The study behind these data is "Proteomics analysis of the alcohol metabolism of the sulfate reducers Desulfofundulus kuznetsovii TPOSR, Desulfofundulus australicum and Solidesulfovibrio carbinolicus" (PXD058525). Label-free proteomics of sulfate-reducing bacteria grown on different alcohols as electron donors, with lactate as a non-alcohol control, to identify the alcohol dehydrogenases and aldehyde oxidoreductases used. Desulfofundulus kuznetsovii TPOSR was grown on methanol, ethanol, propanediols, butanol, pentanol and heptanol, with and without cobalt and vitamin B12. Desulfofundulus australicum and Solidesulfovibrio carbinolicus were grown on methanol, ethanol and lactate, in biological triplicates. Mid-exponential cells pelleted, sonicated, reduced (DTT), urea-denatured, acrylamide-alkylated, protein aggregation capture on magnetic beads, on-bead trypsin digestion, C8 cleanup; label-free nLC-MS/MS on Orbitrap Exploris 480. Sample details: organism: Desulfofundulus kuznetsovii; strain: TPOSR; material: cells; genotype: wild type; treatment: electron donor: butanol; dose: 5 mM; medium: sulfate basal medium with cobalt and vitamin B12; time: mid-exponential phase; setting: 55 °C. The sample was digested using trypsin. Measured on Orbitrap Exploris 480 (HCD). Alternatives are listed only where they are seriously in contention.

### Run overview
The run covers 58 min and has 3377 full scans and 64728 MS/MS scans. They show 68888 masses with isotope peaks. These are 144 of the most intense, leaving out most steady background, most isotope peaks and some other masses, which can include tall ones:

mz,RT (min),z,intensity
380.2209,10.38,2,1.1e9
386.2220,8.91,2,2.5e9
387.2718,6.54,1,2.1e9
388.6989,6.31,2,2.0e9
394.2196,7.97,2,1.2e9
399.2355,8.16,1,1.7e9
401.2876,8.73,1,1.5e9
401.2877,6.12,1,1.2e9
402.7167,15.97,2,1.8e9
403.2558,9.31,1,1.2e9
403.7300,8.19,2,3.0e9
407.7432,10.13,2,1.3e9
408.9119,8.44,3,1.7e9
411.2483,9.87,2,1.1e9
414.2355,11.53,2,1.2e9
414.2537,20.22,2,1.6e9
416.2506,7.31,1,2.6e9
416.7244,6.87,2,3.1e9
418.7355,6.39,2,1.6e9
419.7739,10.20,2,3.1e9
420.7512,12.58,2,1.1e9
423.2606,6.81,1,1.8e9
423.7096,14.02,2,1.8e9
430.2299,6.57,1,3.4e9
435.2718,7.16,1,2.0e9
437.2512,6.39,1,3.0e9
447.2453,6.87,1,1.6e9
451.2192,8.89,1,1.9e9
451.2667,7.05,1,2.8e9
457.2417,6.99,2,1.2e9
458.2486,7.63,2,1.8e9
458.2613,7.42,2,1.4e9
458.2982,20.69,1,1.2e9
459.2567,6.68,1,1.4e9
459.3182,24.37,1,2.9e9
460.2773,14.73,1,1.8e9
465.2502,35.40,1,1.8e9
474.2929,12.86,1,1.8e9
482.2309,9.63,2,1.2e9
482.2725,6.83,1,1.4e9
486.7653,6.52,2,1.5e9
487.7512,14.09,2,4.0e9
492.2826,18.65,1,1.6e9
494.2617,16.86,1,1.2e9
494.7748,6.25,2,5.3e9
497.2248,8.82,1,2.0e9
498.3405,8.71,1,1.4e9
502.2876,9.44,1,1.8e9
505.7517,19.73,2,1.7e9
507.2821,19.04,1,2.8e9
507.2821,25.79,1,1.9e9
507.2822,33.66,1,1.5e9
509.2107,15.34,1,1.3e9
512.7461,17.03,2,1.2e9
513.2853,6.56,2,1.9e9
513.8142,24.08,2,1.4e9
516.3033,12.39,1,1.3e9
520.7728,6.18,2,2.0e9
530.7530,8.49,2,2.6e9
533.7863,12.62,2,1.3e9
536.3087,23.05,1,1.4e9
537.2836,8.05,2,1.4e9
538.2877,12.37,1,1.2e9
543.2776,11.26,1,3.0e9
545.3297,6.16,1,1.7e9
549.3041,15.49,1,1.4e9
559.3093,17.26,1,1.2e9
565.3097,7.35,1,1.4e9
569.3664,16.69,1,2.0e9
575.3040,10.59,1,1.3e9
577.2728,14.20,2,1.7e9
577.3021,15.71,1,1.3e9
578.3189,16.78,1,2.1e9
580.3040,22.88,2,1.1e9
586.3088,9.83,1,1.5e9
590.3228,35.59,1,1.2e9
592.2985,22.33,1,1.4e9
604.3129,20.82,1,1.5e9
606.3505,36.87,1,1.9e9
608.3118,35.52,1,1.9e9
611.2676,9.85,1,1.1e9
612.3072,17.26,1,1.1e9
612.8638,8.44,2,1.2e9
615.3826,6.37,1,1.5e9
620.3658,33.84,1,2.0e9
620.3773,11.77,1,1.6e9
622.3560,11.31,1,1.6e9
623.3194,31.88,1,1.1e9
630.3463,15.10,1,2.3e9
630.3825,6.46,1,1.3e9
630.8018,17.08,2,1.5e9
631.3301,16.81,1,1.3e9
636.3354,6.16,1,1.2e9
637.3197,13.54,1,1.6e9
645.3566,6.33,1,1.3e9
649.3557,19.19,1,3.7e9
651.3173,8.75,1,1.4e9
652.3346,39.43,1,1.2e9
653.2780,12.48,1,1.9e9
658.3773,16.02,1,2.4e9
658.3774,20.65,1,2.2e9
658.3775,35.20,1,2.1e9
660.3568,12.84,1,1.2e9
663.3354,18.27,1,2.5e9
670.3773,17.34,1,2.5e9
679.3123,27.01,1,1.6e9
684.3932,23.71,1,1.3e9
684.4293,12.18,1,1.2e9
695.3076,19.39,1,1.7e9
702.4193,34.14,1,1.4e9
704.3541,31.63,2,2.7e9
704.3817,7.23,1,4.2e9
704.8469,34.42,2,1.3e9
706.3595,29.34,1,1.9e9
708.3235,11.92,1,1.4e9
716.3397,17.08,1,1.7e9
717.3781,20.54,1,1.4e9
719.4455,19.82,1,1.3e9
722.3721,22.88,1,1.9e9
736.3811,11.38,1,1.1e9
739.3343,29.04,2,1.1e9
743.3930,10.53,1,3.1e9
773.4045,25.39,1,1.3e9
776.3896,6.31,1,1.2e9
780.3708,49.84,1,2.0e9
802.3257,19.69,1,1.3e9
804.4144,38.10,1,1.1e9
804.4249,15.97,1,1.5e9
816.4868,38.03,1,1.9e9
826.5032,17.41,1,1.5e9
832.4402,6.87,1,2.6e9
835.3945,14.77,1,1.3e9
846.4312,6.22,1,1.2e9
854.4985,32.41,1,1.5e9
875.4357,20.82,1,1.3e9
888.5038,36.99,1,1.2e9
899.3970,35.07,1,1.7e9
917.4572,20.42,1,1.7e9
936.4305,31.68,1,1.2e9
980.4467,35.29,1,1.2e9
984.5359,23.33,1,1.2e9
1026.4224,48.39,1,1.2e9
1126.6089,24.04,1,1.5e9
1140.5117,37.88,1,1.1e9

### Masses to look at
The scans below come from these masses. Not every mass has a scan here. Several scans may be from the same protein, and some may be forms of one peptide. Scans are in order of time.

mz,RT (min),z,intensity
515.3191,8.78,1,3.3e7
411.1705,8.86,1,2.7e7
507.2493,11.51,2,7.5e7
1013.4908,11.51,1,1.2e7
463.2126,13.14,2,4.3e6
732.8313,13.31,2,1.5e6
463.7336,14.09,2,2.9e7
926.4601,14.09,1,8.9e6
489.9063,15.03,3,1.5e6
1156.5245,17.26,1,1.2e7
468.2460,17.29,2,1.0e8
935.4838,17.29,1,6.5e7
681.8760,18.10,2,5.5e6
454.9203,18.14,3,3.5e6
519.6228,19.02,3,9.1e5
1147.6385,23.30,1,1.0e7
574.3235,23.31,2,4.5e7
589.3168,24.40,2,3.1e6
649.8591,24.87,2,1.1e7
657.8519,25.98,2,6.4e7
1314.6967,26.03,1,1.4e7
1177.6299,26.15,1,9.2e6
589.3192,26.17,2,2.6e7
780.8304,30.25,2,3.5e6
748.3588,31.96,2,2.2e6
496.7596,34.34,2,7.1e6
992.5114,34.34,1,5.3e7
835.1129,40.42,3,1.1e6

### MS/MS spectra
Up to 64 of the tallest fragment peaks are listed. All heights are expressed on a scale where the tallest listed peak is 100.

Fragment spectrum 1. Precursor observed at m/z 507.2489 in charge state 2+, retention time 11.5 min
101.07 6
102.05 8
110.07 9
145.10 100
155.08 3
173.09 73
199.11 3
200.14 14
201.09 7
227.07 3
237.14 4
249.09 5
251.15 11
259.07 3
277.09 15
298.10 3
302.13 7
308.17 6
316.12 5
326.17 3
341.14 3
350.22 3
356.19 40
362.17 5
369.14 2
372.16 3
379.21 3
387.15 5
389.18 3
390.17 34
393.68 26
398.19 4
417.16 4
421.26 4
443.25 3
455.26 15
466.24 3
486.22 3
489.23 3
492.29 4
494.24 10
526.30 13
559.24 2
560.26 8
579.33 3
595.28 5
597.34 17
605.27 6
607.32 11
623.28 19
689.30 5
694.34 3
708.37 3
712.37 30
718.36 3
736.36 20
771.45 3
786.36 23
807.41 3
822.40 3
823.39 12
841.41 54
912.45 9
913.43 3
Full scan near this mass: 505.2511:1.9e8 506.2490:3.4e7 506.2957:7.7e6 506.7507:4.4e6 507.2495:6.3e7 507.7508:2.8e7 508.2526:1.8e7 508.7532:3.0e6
Sequences that fit:
1. TAEDAAVHLS: 99%
Protein: Glyceraldehyde-3-phosphate dehydrogenase (SAMN02745218_00047, A0A1M4S9V8, Desulfofundulus australicus)
Explained peaks: 145.10 (a(2)), 173.09 (b(2)), 841.41 (y(8)), 356.19 (y(3)), 712.37 (y(7)), 597.34 (y(6)), 455.26 (y(4)), 526.30 (y(5)), 823.39 (y(8)-H2O), 251.15 (internal HL), 110.07 (H immonium), 912.45 (y(9)), 102.05 (E immonium), 302.13 (b(3)), 201.09 (internal AE), 308.17 (internal AVH), 316.12 (internal AED), 387.15 (internal AEDA), 421.26 (internal AVHL), 417.16 (b(4)), 398.19 (b(8)^2), 237.14 (internal VH), 389.18 (b(8)-H2O^2), 155.08 (b(2)-H2O), 350.22 (internal VHL), 379.21 (internal AAVH), 298.10 (internal AED-H2O), 579.33 (y(6)-H2O), 559.24 (b(6))

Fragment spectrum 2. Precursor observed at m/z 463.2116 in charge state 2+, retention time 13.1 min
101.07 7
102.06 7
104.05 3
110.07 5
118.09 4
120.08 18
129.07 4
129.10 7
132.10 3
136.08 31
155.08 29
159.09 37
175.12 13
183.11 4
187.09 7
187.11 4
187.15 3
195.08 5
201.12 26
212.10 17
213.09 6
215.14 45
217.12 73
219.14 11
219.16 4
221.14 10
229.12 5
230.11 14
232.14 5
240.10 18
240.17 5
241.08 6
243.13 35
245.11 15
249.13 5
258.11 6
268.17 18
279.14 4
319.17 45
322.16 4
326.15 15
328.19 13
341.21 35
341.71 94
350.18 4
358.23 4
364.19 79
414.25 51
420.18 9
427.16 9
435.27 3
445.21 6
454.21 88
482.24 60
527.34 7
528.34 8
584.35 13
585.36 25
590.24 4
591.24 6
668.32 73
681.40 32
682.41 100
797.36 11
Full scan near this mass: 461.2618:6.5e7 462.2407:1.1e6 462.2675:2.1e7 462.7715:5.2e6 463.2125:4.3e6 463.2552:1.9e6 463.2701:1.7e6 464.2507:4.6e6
Sequences that fit:
1. QEWYSGR: 99%
Protein: Glutamate synthase domain-containing protein 2 (SAMN02745218_02263, A0A1M5BPT1, Desulfofundulus australicus)
Explained peaks: 454.21 (precursor-H2O^2), 668.32 (y(5)), 482.24 (y(4)), 319.17 (y(3)), 159.09 (W immonium), 136.08 (Y immonium), 240.10 (b(2)-H2O), 326.15 (y(5)-NH3^2), 230.11 (a(2)), 175.12 (y(1)), 797.36 (y(6)), 427.16 (b(3)-NH3), 101.07 (a(1)), 102.06 (E immonium), 241.08 (b(2)-NH3), 258.11 (b(2)), 232.14 (y(2))

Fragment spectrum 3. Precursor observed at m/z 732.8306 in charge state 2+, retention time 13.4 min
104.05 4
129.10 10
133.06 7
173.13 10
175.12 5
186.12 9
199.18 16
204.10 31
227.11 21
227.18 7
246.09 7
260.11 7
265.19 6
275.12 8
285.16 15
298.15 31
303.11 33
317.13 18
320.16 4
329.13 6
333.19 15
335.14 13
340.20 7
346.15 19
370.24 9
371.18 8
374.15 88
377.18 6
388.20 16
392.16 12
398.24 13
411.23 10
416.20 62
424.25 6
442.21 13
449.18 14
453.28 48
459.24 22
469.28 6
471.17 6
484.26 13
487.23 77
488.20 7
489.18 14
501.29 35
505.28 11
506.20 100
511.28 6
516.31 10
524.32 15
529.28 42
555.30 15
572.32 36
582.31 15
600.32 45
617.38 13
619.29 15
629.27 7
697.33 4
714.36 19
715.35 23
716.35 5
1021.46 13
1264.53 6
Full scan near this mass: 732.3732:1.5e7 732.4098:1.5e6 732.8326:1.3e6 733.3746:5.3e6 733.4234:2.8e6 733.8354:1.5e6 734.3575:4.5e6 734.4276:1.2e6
Sequences that fit:
1. TVDGAGGGTGM[Oxidation]SPWR: 35%
Protein: Glutamate synthase domain-containing protein 2 (SAMN02745218_02263, A0A1M5BPT1, Desulfofundulus australicus), if the peptide is right
Explained peaks: 1021.46 (y(10)), 173.13 (a(2)), 1264.53 (y(13)), 175.12 (y(1)), 104.05 (M immonium)

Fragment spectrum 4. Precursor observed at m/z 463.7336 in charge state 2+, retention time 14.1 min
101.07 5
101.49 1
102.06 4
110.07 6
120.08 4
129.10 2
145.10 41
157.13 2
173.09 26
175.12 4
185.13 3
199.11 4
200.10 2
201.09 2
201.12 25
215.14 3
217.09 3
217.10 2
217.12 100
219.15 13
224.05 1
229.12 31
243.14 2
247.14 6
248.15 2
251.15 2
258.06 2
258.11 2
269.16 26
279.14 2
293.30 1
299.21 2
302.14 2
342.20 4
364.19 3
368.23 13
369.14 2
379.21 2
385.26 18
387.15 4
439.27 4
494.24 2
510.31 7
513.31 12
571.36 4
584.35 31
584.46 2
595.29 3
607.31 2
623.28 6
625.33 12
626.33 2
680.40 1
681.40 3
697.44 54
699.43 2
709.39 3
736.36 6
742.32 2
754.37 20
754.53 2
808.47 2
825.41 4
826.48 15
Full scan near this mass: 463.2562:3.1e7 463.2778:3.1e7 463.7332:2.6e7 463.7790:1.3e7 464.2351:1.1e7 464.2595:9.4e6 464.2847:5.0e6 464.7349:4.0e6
Against scan 1, the neutral mass is about 87.03 Da lighter. Shared peaks include that scan's b(2) and b(3). Shifted by that mass: scan 1's y(3) to 269.16 (y(2) here), y(4) to 368.23 (y(3) here), y(5) to 439.27 (y(4) here), y(6) to 510.31 (y(5) here), y(7) to 625.33 (y(6) here).
Sequences that fit:
1. TAEDAAVHL: 99%
Protein: Glyceraldehyde-3-phosphate dehydrogenase (SAMN02745218_00047, A0A1M4S9V8, Desulfofundulus australicus)
Explained peaks: 145.10 (a(2)), 173.09 (b(2)), 269.16 (y(2)), 754.37 (y(7)), 368.23 (y(3)), 625.33 (y(6)), 510.31 (y(5)), 736.36 (y(7)-H2O), 110.07 (H immonium), 825.41 (y(8)), 102.06 (E immonium), 387.15 (internal AEDA), 439.27 (y(4)), 302.14 (b(3)), 379.21 (internal AAVH), 607.31 (y(6)-H2O), 251.15 (y(2)-H2O), 258.11 (internal DAA)

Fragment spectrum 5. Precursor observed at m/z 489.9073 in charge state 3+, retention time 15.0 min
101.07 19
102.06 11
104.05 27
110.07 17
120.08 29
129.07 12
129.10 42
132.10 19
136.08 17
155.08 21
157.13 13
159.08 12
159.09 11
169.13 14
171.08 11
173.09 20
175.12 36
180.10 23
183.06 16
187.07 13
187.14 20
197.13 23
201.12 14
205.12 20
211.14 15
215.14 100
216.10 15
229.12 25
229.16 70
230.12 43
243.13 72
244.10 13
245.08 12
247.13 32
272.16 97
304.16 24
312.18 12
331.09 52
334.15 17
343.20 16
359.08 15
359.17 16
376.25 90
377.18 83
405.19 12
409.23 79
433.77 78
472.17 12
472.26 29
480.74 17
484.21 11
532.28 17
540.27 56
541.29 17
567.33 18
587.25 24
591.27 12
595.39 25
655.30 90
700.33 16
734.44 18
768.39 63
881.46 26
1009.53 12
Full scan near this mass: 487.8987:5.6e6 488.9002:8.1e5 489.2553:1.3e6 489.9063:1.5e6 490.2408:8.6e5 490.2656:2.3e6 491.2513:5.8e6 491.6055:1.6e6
Sequences that fit:
1. TNDQQILDMPHR: 99%
Protein: Glyceraldehyde-3-phosphate dehydrogenase (SAMN02745218_00047, A0A1M4S9V8, Desulfofundulus australicus)
Explained peaks: 655.30 (y(5)), 409.23 (y(3)), 768.39 (y(6)), 540.27 (y(4)), 175.12 (y(1)), 104.05 (M immonium), 881.46 (y(7)), 587.25 (b(5)), 205.12 (y(3)^2), 101.07 (Q immonium), 110.07 (H immonium), 700.33 (b(6)), 216.10 (b(2)), 312.18 (y(2)), 1009.53 (y(8))

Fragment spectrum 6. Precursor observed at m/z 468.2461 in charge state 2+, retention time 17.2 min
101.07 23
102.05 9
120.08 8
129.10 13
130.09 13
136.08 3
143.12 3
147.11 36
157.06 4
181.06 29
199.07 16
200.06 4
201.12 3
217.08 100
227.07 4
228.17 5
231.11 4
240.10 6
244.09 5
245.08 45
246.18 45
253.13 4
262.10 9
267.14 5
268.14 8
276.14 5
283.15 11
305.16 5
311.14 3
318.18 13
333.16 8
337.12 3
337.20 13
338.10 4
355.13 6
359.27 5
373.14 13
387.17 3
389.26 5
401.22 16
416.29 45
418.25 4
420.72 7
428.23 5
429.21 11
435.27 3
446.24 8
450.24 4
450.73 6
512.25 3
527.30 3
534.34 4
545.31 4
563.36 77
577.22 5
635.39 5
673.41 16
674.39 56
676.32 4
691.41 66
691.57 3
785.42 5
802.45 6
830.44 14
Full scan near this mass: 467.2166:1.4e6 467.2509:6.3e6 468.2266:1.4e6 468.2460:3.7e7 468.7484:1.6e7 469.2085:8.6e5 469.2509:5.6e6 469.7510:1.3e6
Sequences that fit:
1. DEQFGIVK: 99%
Protein: Glyceraldehyde-3-phosphate dehydrogenase (SAMN02745218_00047, A0A1M4S9V8, Desulfofundulus australicus)
Explained peaks: 217.08 (a(2)), 563.36 (y(5)), 691.41 (y(6)), 674.39 (y(6)-NH3), 416.29 (y(4)), 246.18 (y(2)), 245.08 (b(2)), 147.11 (y(1)), 101.07 (Q immonium), 130.09 (y(1)-NH3), 318.18 (internal FGI), 373.14 (b(3)), 129.10 (y(1)-H2O), 102.05 (E immonium), 333.16 (internal QFG), 120.08 (F immonium), 446.24 (internal QFGI), 355.13 (b(3)-H2O), 802.45 (y(7)-H2O), 228.17 (y(2)-H2O), 359.27 (y(3)), 577.22 (b(5)), 276.14 (internal QF), 227.07 (b(2)-H2O)

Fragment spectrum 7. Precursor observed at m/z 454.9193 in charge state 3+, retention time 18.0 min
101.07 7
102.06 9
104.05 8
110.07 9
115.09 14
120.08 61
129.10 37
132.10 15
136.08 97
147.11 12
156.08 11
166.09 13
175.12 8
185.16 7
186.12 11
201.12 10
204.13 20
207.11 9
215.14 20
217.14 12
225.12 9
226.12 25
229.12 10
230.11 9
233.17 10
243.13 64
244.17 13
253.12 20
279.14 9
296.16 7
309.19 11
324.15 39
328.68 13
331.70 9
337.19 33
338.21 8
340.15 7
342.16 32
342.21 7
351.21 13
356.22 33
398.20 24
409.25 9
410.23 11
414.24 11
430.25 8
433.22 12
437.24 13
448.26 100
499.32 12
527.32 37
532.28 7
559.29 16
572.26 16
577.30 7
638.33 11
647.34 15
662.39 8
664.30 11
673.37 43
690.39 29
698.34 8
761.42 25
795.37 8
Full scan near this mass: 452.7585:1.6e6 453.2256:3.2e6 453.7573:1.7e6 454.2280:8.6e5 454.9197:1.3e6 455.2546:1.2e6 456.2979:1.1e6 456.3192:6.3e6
Sequences that fit:
1. GKEVLYPQPFGK: 99%
Protein: Glutamate synthase domain-containing protein 2 (SAMN02745218_02263, A0A1M5BPT1, Desulfofundulus australicus)
Explained peaks: 448.26 (y(4)), 136.08 (Y immonium), 120.08 (F immonium), 673.37 (y(6)), 527.32 (b(5)), 129.10 (y(1)-H2O), 337.19 (y(6)^2), 690.39 (b(6)), 226.12 (internal PQ), 204.13 (y(2)), 559.29 (y(5)-NH3), 328.68 (y(6)-NH3^2), 351.21 (y(3)), 147.11 (y(1)), 499.32 (a(5)), 186.12 (b(2)), 414.24 (b(4)), 201.12 (internal EV-CO), 229.12 (internal EV), 102.06 (E immonium), 430.25 (y(4)-H2O), 662.39 (a(6)), 101.07 (Q immonium)

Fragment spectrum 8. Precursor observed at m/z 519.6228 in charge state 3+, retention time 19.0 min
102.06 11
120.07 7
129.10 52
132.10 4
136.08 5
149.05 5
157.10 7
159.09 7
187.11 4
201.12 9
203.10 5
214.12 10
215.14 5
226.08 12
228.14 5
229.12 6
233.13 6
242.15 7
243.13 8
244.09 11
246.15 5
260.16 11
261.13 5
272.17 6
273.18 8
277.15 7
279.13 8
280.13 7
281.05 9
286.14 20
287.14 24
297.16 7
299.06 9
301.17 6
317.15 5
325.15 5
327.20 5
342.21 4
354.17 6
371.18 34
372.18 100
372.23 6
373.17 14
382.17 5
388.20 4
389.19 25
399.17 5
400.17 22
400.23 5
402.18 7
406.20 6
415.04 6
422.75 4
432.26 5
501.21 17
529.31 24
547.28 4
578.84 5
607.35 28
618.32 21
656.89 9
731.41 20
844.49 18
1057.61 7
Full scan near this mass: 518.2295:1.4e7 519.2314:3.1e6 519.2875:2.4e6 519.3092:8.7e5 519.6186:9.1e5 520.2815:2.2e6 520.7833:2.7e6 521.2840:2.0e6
Sequences that fit:
1. ENVGVGGVLLADREK selected as M+1: 99%
Protein: Tautomerase (SAMN02745219_03118, A0A1M6LE45, Desulfofundulus thermosubterraneus)
Explained peaks: 129.10 (y(1)-H2O), 607.35 (y(12)^2), 529.31 (y(10)^2), 618.32 (y(5)), 731.41 (y(6)), 844.49 (y(7)), 226.08 (b(2)-H2O), 244.09 (b(2)), 102.06 (a(1)), 214.12 (internal GVG), 656.89 (y(13)^2), 1057.61 (y(10)), 578.84 (y(11)^2), 382.17 (b(4)-H2O), 327.20 (internal GGVL), 325.15 (b(3)-H2O), 432.26 (y(3)), 547.28 (y(4)), 422.75 (y(7)^2)

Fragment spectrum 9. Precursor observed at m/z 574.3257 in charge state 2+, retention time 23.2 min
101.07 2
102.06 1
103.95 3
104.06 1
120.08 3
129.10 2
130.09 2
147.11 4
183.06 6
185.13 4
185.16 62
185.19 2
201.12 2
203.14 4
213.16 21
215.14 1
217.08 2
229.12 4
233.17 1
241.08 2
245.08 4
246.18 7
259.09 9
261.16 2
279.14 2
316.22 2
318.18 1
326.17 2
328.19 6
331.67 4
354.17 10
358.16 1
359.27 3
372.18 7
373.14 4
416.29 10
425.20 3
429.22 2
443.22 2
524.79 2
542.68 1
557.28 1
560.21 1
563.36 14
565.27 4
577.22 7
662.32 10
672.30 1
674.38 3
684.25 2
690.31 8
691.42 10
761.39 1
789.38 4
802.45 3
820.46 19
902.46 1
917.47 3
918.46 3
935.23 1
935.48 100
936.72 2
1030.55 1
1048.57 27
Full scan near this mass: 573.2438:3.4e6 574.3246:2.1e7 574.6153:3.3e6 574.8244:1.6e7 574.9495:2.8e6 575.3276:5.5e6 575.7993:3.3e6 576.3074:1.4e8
Compared with scan 6, this peptide measures about 212.16 Da heavier. Recurring here: scan 6's y(1), y(2), y(3), y(4) and y(5). Shifted by that mass: scan 6's b(5) to 789.38 (b(7) here).
Sequences that fit:
1. VLDEQFGIVK: 99%
Protein: Glyceraldehyde-3-phosphate dehydrogenase (SAMN02745218_00047, A0A1M4S9V8, Desulfofundulus australicus)
Explained peaks: 935.48 (y(8)), 185.16 (a(2)), 1048.57 (y(9)), 213.16 (b(2)), 820.46 (y(7)), 563.36 (y(5)), 416.29 (y(4)), 246.18 (y(2)), 328.19 (b(3)), 147.11 (y(1)), 229.12 (internal LD), 789.38 (b(7)), 245.08 (internal DE), 373.14 (internal DEQ), 674.38 (y(6)-NH3), 802.45 (y(7)-H2O), 917.47 (y(8)-H2O), 359.27 (y(3)), 120.08 (F immonium), 918.46 (y(8)-NH3), 524.79 (y(9)^2), 101.07 (Q immonium), 129.10 (y(1)-H2O), 130.09 (y(1)-NH3), 201.12 (internal LD-CO), 217.08 (internal DE-CO), 358.16 (internal LDE), 102.06 (E immonium), 318.18 (internal FGI), 761.39 (a(7)), 902.46 (b(8))

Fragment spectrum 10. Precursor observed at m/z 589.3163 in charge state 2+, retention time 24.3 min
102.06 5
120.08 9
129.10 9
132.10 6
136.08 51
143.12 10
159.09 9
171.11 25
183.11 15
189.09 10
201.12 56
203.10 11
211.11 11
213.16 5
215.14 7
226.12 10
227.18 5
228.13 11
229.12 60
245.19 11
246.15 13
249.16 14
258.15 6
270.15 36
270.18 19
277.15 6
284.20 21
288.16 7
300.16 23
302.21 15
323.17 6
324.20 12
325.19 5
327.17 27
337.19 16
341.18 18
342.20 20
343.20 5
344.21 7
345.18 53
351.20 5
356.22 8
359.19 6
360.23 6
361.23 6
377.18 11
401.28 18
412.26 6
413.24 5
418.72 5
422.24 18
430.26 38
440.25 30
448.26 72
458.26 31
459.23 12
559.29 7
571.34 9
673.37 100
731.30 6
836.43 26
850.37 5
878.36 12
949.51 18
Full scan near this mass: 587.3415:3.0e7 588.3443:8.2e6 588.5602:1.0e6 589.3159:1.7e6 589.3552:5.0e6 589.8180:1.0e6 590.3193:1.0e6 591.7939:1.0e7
Relative to scan 7, the neutral mass is about 185.12 Da lighter. Shared peaks include scan 7's y(3), y(4), y(6) and y(6)^2. Shifted by that mass: that scan's b(4) to 229.12 (b(2) here), b(5) to 342.20 (b(3) here).
Sequences that fit:
1. EVLYPQPFGK: 98%
Protein: Glutamate synthase domain-containing protein 2 (SAMN02745218_02263, A0A1M5BPT1, Desulfofundulus australicus)
Explained peaks: 673.37 (y(6)), 448.26 (y(4)), 229.12 (b(2)), 201.12 (a(2)), 136.08 (Y immonium), 836.43 (y(7)), 342.20 (b(3)), 949.51 (y(8)), 337.19 (y(6)^2), 249.16 (internal LY-CO), 324.20 (b(3)-H2O), 211.11 (b(2)-H2O), 226.12 (internal PQ), 120.08 (F immonium), 129.10 (y(1)-H2O), 559.29 (y(5)-NH3), 323.17 (internal PQP), 277.15 (internal LY), 102.06 (a(1)), 418.72 (y(7)^2), 213.16 (internal VL), 351.20 (y(3))

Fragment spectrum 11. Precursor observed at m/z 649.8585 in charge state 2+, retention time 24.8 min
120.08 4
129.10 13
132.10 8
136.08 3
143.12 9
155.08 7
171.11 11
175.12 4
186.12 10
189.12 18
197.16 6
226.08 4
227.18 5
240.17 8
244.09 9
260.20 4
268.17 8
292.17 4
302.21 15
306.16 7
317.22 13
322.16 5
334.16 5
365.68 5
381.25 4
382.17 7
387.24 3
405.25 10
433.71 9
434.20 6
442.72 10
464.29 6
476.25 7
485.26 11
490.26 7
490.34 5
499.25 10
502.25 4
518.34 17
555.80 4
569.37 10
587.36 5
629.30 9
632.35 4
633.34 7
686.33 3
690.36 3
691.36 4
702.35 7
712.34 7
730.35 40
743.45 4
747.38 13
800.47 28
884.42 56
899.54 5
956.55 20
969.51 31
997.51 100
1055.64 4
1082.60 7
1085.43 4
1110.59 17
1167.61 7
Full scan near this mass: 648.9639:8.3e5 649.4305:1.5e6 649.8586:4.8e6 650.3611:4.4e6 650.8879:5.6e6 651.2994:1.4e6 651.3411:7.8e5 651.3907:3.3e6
Sequences that fit:
1. ENVGVGGVLLADR: 90%
Protein: Tautomerase (SAMN02745219_03118, A0A1M6LE45, Desulfofundulus thermosubterraneus)
Explained peaks: 800.47 (y(8)), 956.55 (y(10)), 499.25 (b(5)), 244.09 (b(2)), 382.17 (b(4)-H2O), 587.36 (y(5)), 899.54 (y(9)), 175.12 (y(1)), 1055.64 (y(11)), 743.45 (y(7)), 226.08 (b(2)-H2O)

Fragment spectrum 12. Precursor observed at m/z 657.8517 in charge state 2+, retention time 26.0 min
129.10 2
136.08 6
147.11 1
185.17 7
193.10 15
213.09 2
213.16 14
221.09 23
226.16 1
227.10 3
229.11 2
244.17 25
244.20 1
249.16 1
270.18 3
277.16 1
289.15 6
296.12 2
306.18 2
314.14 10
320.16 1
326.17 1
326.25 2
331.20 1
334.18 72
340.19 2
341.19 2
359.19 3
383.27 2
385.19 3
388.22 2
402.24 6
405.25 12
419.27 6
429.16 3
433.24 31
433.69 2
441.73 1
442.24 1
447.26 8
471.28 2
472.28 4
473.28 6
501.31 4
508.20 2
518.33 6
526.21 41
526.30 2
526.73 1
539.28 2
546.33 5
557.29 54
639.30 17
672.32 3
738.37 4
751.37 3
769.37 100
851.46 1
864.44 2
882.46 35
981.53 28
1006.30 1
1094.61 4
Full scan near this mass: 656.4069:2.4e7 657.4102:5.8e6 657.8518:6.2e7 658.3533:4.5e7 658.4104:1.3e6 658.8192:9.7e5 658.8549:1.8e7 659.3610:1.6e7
Sequences that fit:
1. GYIVLPDPTDPK: 99%
Protein: Glutamate synthase domain-containing protein 2 (SAMN02745218_02263, A0A1M5BPT1, Desulfofundulus australicus)
Explained peaks: 769.37 (y(7)), 334.18 (b(3)), 557.29 (y(5)), 526.21 (internal PDPTD), 882.46 (y(8)), 433.24 (b(4)), 981.53 (y(9)), 244.17 (y(2)), 221.09 (b(2)), 193.10 (a(2)), 213.16 (internal IV), 405.25 (a(4)), 314.14 (internal DPT), 185.17 (internal IV-CO), 518.33 (a(5)), 136.08 (Y immonium), 546.33 (b(5)), 1094.61 (y(10)), 385.19 (y(7)^2), 359.19 (y(3)), 672.32 (y(6)), 429.16 (internal DPTD), 864.44 (y(8)-H2O), 306.18 (a(3)), 213.09 (internal PD), 129.10 (y(1)-H2O), 539.28 (y(5)-H2O), 296.12 (internal DPT-H2O), 226.16 (y(2)-H2O), 441.73 (y(8)^2), 147.11 (y(1)), 277.16 (internal YI), 326.17 (internal LPD)

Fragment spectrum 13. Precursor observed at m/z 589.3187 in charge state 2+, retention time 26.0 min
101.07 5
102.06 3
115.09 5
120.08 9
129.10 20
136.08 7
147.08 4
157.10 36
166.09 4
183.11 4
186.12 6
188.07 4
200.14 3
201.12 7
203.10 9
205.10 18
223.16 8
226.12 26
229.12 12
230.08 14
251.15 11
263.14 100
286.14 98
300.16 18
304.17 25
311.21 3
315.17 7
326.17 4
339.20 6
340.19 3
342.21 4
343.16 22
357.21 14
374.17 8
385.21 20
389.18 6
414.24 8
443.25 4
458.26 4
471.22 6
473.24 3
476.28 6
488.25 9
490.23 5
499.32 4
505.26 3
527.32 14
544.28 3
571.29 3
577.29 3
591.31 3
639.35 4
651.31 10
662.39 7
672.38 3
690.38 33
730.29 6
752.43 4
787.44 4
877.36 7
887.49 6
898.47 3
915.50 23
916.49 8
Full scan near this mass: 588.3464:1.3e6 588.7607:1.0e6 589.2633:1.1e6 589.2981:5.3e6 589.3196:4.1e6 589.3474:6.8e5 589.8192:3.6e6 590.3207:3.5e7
Relative to scan 7, the neutral mass is about 185.11 Da lighter. The peaks in common include scan 7's b(2), b(4), b(5) and b(6). Moved by the same mass: that scan's y(3) to 166.09 (y(1) here), y(4) to 263.14 (y(2) here), y(6) to 488.25 (y(4) here).
Sequences that fit:
1. GKEVLYPQPF: 99%
Protein: Glutamate synthase domain-containing protein 2 (SAMN02745218_02263, A0A1M5BPT1, Desulfofundulus australicus)
Explained peaks: 263.14 (y(2)), 690.38 (b(6)), 915.50 (b(8)), 527.32 (b(5)), 357.21 (internal KEV), 651.31 (y(5)), 120.08 (F immonium), 488.25 (y(4)), 414.24 (b(4)), 374.17 (y(3)-NH3), 315.17 (b(3)), 136.08 (Y immonium), 662.39 (a(6)), 339.20 (internal KEV-H2O), 389.18 (internal YPQ), 471.22 (y(4)-NH3), 186.12 (b(2)), 101.07 (Q immonium), 166.09 (y(1)), 499.32 (a(5)), 787.44 (b(7)), 342.21 (internal EVL), 672.38 (b(6)-H2O), 102.06 (E immonium), 898.47 (b(8)-NH3)

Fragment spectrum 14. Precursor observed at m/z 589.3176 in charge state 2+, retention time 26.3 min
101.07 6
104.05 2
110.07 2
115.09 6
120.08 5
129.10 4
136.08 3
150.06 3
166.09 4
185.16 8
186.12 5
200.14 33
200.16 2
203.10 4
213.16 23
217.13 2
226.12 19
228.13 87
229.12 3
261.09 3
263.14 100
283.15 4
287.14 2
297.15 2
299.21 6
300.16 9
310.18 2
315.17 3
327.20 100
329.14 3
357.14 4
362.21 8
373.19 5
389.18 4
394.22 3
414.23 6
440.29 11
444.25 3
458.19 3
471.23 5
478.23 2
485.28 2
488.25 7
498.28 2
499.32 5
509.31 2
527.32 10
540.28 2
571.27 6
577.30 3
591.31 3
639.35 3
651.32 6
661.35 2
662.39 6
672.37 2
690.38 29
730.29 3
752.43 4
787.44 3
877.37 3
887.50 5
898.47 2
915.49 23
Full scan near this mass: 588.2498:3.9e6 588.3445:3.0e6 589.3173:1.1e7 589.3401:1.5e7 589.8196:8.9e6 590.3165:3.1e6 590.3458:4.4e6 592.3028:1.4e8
The same precursor as scan 13 and at about the same time. Shared peaks include that scan's b(5), b(6), b(7), b(8), y(1), y(2), y(4) and y(5).
Sequences that fit:
1. GKEVLYPQPF: 99%
Protein: Glutamate synthase domain-containing protein 2 (SAMN02745218_02263, A0A1M5BPT1, Desulfofundulus australicus)
Explained peaks: 263.14 (y(2)), 690.38 (b(6)), 915.49 (b(8)), 527.32 (b(5)), 488.25 (y(4)), 414.23 (b(4)), 651.32 (y(5)), 662.39 (a(6)), 101.07 (Q immonium), 471.23 (y(4)-NH3), 120.08 (F immonium), 887.50 (a(8)), 186.12 (b(2)), 373.19 (y(3)-H2O), 499.32 (a(5)), 166.09 (y(1)), 389.18 (internal YPQ), 315.17 (b(3)), 787.44 (b(7)), 136.08 (Y immonium), 394.22 (b(7)^2), 297.15 (b(3)-H2O), 898.47 (b(8)-NH3), 509.31 (b(5)-H2O), 672.37 (b(6)-H2O)

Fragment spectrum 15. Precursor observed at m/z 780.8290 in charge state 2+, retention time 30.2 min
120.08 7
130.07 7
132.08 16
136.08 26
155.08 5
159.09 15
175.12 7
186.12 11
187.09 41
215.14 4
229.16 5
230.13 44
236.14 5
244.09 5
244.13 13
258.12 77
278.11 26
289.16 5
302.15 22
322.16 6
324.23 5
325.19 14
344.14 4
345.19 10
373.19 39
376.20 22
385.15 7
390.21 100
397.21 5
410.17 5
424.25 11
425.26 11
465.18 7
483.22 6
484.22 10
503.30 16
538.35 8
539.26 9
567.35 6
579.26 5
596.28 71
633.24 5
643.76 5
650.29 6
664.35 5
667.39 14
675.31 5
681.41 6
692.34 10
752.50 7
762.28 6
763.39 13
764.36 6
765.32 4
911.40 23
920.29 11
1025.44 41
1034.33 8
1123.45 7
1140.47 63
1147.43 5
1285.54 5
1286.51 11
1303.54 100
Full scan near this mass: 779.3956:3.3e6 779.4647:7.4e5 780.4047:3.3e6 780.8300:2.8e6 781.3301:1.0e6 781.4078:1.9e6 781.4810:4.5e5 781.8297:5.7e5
Sequences that fit:
1. AWYDNEWGYSNR: 99%
Protein: Glyceraldehyde-3-phosphate dehydrogenase (SAMN02745218_00047, A0A1M4S9V8, Desulfofundulus australicus)
Explained peaks: 1303.54 (y(10)), 258.12 (b(2)), 596.28 (y(5)), 1140.47 (y(9)), 230.13 (a(2)), 1025.44 (y(8)), 136.08 (Y immonium), 911.40 (y(7)), 376.20 (y(3)), 159.09 (W immonium), 1286.51 (y(10)-NH3), 539.26 (y(4)), 175.12 (y(1)), 1123.45 (y(9)-NH3), 465.18 (internal WYD), 762.28 (b(6)-NH3), 244.09 (internal NE), 643.76 (y(10)-NH3^2), 289.16 (y(2)), 579.26 (y(5)-NH3), 1285.54 (y(10)-H2O)

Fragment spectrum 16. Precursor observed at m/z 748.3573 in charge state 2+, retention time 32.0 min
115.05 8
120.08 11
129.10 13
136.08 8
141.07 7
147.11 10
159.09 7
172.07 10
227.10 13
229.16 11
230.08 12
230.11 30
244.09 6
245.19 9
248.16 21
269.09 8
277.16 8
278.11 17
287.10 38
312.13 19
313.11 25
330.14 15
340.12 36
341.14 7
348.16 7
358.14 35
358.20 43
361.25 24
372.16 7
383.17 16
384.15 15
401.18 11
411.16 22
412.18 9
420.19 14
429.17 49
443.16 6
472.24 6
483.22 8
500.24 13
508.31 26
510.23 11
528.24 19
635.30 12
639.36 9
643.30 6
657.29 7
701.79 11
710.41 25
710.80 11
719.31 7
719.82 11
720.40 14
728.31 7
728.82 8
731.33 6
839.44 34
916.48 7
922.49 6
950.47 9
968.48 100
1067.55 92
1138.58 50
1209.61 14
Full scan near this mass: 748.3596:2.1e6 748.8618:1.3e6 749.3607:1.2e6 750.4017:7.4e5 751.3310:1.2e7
Sequences that fit:
1. GGGDAAVEEAMFLTK: 99%
Protein: Thioredoxin reductase (SAMN02745219_00932, A0A1M6DIU9, Desulfofundulus thermosubterraneus)
Explained peaks: 968.48 (y(8)), 1067.55 (y(9)), 1138.58 (y(10)), 429.17 (b(6)), 287.10 (b(4)), 340.12 (b(5)-H2O), 358.14 (b(5)), 839.44 (y(7)), 508.31 (y(4)), 361.25 (y(3)), 248.16 (y(2)), 528.24 (b(7)), 330.14 (a(5)), 129.10 (y(1)-H2O), 230.08 (internal GGD), 401.18 (a(6)), 510.23 (b(7)-H2O), 120.08 (F immonium), 172.07 (b(3)), 147.11 (y(1)), 950.47 (y(8)-H2O), 639.36 (y(5)), 269.09 (b(4)-H2O), 115.05 (b(2)), 657.29 (b(8)), 244.09 (internal GDA)

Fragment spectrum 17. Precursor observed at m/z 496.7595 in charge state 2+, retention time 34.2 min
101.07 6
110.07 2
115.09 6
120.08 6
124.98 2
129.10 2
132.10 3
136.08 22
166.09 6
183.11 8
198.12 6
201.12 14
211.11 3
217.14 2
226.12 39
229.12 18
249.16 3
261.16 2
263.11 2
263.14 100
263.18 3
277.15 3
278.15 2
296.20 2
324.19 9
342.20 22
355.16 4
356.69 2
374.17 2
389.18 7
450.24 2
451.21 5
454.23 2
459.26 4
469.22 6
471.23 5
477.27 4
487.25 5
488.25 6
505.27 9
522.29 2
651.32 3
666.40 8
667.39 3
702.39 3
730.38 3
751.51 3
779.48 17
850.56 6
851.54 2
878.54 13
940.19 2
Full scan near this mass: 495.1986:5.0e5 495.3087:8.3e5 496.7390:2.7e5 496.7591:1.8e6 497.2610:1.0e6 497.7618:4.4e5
Compared with scan 10, this peptide measures about 185.11 Da lighter. The peaks in common include that scan's b(2) and b(3). Moved by the same mass: scan 10's y(3) to 166.09 (y(1) here), y(4) to 263.14 (y(2) here), y(6) to 488.25 (y(4) here), y(7) to 651.32 (y(5) here).
Sequences that fit:
1. EVLYPQPF: 98%
Protein: Glutamate synthase domain-containing protein 2 (SAMN02745218_02263, A0A1M5BPT1, Desulfofundulus australicus)
Explained peaks: 263.14 (y(2)), 226.12 (internal PQ), 342.20 (b(3)), 136.08 (Y immonium), 229.12 (b(2)), 201.12 (a(2)), 324.19 (b(3)-H2O), 505.27 (b(4)), 389.18 (internal YPQ), 166.09 (y(1)), 101.07 (Q immonium), 488.25 (y(4)), 120.08 (F immonium), 198.12 (internal PQ-CO), 471.23 (y(4)-NH3), 487.25 (b(4)-H2O), 477.27 (a(4)), 211.11 (b(2)-H2O), 651.32 (y(5)), 730.38 (b(6)), 702.39 (a(6)), 374.17 (y(3)-NH3)

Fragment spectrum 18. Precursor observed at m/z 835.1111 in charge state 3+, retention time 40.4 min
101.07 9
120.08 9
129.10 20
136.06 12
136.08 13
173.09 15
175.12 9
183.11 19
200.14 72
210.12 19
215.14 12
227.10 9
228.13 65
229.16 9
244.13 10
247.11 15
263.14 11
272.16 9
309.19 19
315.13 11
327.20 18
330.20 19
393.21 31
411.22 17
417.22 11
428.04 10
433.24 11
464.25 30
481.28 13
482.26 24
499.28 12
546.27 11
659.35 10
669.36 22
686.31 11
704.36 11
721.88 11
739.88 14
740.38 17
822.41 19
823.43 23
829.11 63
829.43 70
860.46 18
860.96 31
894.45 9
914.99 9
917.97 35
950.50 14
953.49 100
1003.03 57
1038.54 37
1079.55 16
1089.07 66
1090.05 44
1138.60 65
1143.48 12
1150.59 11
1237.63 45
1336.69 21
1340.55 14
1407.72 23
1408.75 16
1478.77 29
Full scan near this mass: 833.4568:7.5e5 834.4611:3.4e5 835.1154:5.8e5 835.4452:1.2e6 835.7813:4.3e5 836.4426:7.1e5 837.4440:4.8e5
Sequences that fit:
1. QVVTAVADGAIAAVSAEKYLEQNR: 99%
Protein: Thioredoxin reductase (SAMN02745219_00932, A0A1M6DIU9, Desulfofundulus thermosubterraneus)
Explained peaks: 953.49 (y(18)^2), 200.14 (a(2)), 829.43 (precursor-NH3^3), 1089.07 (y(21)^2), 228.13 (b(2)), 1138.60 (y(22)^2), 829.11 (precursor-H2O^3), 1003.03 (y(19)^2), 1237.63 (y(10)), 1038.54 (y(20)^2), 917.97 (y(17)^2), 860.96 (y(16)^2 isotope), 1478.77 (y(13)), 482.26 (b(5)-NH3), 823.43 (b(9)-H2O), 1407.72 (y(12)), 1336.69 (y(11)), 822.41 (y(6)), 210.12 (b(2)-H2O), 309.19 (b(3)-H2O), 327.20 (b(3)), 860.46 (y(16)^2), 411.22 (b(4)-NH3), 740.38 (y(13)^2 isotope), 1079.55 (y(8)), 173.09 (internal TA), 739.88 (y(13)^2), 950.50 (y(7)), 481.28 (b(5)-H2O), 136.08 (Y immonium), 499.28 (b(5)), 704.36 (y(12)^2), 1150.59 (y(9)), 546.27 (y(4)), 315.13 (internal ADGA), 417.22 (y(3)), 659.35 (y(5)), 101.07 (a(1)), 272.16 (internal VTA), 175.12 (y(1))

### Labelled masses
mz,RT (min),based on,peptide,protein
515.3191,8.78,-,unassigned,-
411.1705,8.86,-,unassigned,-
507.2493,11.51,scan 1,TAEDAAVHLS,Glyceraldehyde-3-phosphate dehydrogenase (A0A1M4S9V8)
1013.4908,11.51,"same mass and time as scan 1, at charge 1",TAEDAAVHLS,Glyceraldehyde-3-phosphate dehydrogenase (A0A1M4S9V8)
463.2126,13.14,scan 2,QEWYSGR,Glutamate synthase domain-containing protein 2 (A0A1M5BPT1)
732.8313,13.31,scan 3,TVDGAGGGTGM[Oxidation]SPWR (only a guess),"Glutamate synthase domain-containing protein 2 (A0A1M5BPT1), if the peptide is right"
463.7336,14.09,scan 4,TAEDAAVHL,Glyceraldehyde-3-phosphate dehydrogenase (A0A1M4S9V8)
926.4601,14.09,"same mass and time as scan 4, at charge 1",TAEDAAVHL,Glyceraldehyde-3-phosphate dehydrogenase (A0A1M4S9V8)
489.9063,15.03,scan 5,TNDQQILDMPHR,Glyceraldehyde-3-phosphate dehydrogenase (A0A1M4S9V8)
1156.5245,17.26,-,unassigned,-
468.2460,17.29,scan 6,DEQFGIVK,Glyceraldehyde-3-phosphate dehydrogenase (A0A1M4S9V8)
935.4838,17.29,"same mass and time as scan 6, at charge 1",DEQFGIVK,Glyceraldehyde-3-phosphate dehydrogenase (A0A1M4S9V8)
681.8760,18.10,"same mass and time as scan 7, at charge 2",GKEVLYPQPFGK,Glutamate synthase domain-containing protein 2 (A0A1M5BPT1)
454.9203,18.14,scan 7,GKEVLYPQPFGK,Glutamate synthase domain-containing protein 2 (A0A1M5BPT1)
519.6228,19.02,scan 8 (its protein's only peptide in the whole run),ENVGVGGVLLADREK selected as M+1,Tautomerase (A0A1M6LE45) (rests on one peptide)
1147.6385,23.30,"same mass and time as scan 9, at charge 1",VLDEQFGIVK,Glyceraldehyde-3-phosphate dehydrogenase (A0A1M4S9V8)
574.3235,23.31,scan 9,VLDEQFGIVK,Glyceraldehyde-3-phosphate dehydrogenase (A0A1M4S9V8)
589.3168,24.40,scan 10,EVLYPQPFGK,Glutamate synthase domain-containing protein 2 (A0A1M5BPT1)
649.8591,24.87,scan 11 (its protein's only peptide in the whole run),ENVGVGGVLLADR,Tautomerase (A0A1M6LE45) (rests on one peptide)
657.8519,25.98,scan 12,GYIVLPDPTDPK,Glutamate synthase domain-containing protein 2 (A0A1M5BPT1)
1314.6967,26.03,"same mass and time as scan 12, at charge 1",GYIVLPDPTDPK,Glutamate synthase domain-containing protein 2 (A0A1M5BPT1)
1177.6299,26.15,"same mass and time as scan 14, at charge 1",GKEVLYPQPF,Glutamate synthase domain-containing protein 2 (A0A1M5BPT1)
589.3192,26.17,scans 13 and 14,GKEVLYPQPF,Glutamate synthase domain-containing protein 2 (A0A1M5BPT1)
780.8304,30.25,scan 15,AWYDNEWGYSNR,Glyceraldehyde-3-phosphate dehydrogenase (A0A1M4S9V8)
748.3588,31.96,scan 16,GGGDAAVEEAMFLTK,Thioredoxin reductase (A0A1M6DIU9)
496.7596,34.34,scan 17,EVLYPQPF,Glutamate synthase domain-containing protein 2 (A0A1M5BPT1)
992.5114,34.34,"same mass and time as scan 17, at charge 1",EVLYPQPF,Glutamate synthase domain-containing protein 2 (A0A1M5BPT1)
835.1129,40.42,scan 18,QVVTAVADGAIAAVSAEKYLEQNR,Thioredoxin reductase (A0A1M6DIU9)

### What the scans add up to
- Scans 1, 4, 5, 6, 9 and 15: 6 peptides of Glyceraldehyde-3-phosphate dehydrogenase (SAMN02745218_00047, A0A1M4S9V8, Desulfofundulus australicus). These scans cover residues 110-119, 171-180, 190-201 and 319-330 of its 343 residues.
- Scans 2, 7, 10, 12, 13, 14 and 17: 6 peptides of Glutamate synthase domain-containing protein 2 (SAMN02745218_02263, A0A1M5BPT1, Desulfofundulus australicus). These scans cover residues 50-61, 182-188 and 247-258 of its 526 residues. Scan 3 may belong here too.
- Scans 8 and 11: 2 peptides of Tautomerase (SAMN02745219_03118, A0A1M6LE45, Desulfofundulus thermosubterraneus). These scans cover residues 48-62 of its 62 residues.
- Scans 16 and 18: 2 peptides of Thioredoxin reductase (SAMN02745219_00932, A0A1M6DIU9, Desulfofundulus thermosubterraneus). These scans cover residues 148-162 and 281-304 of its 304 residues.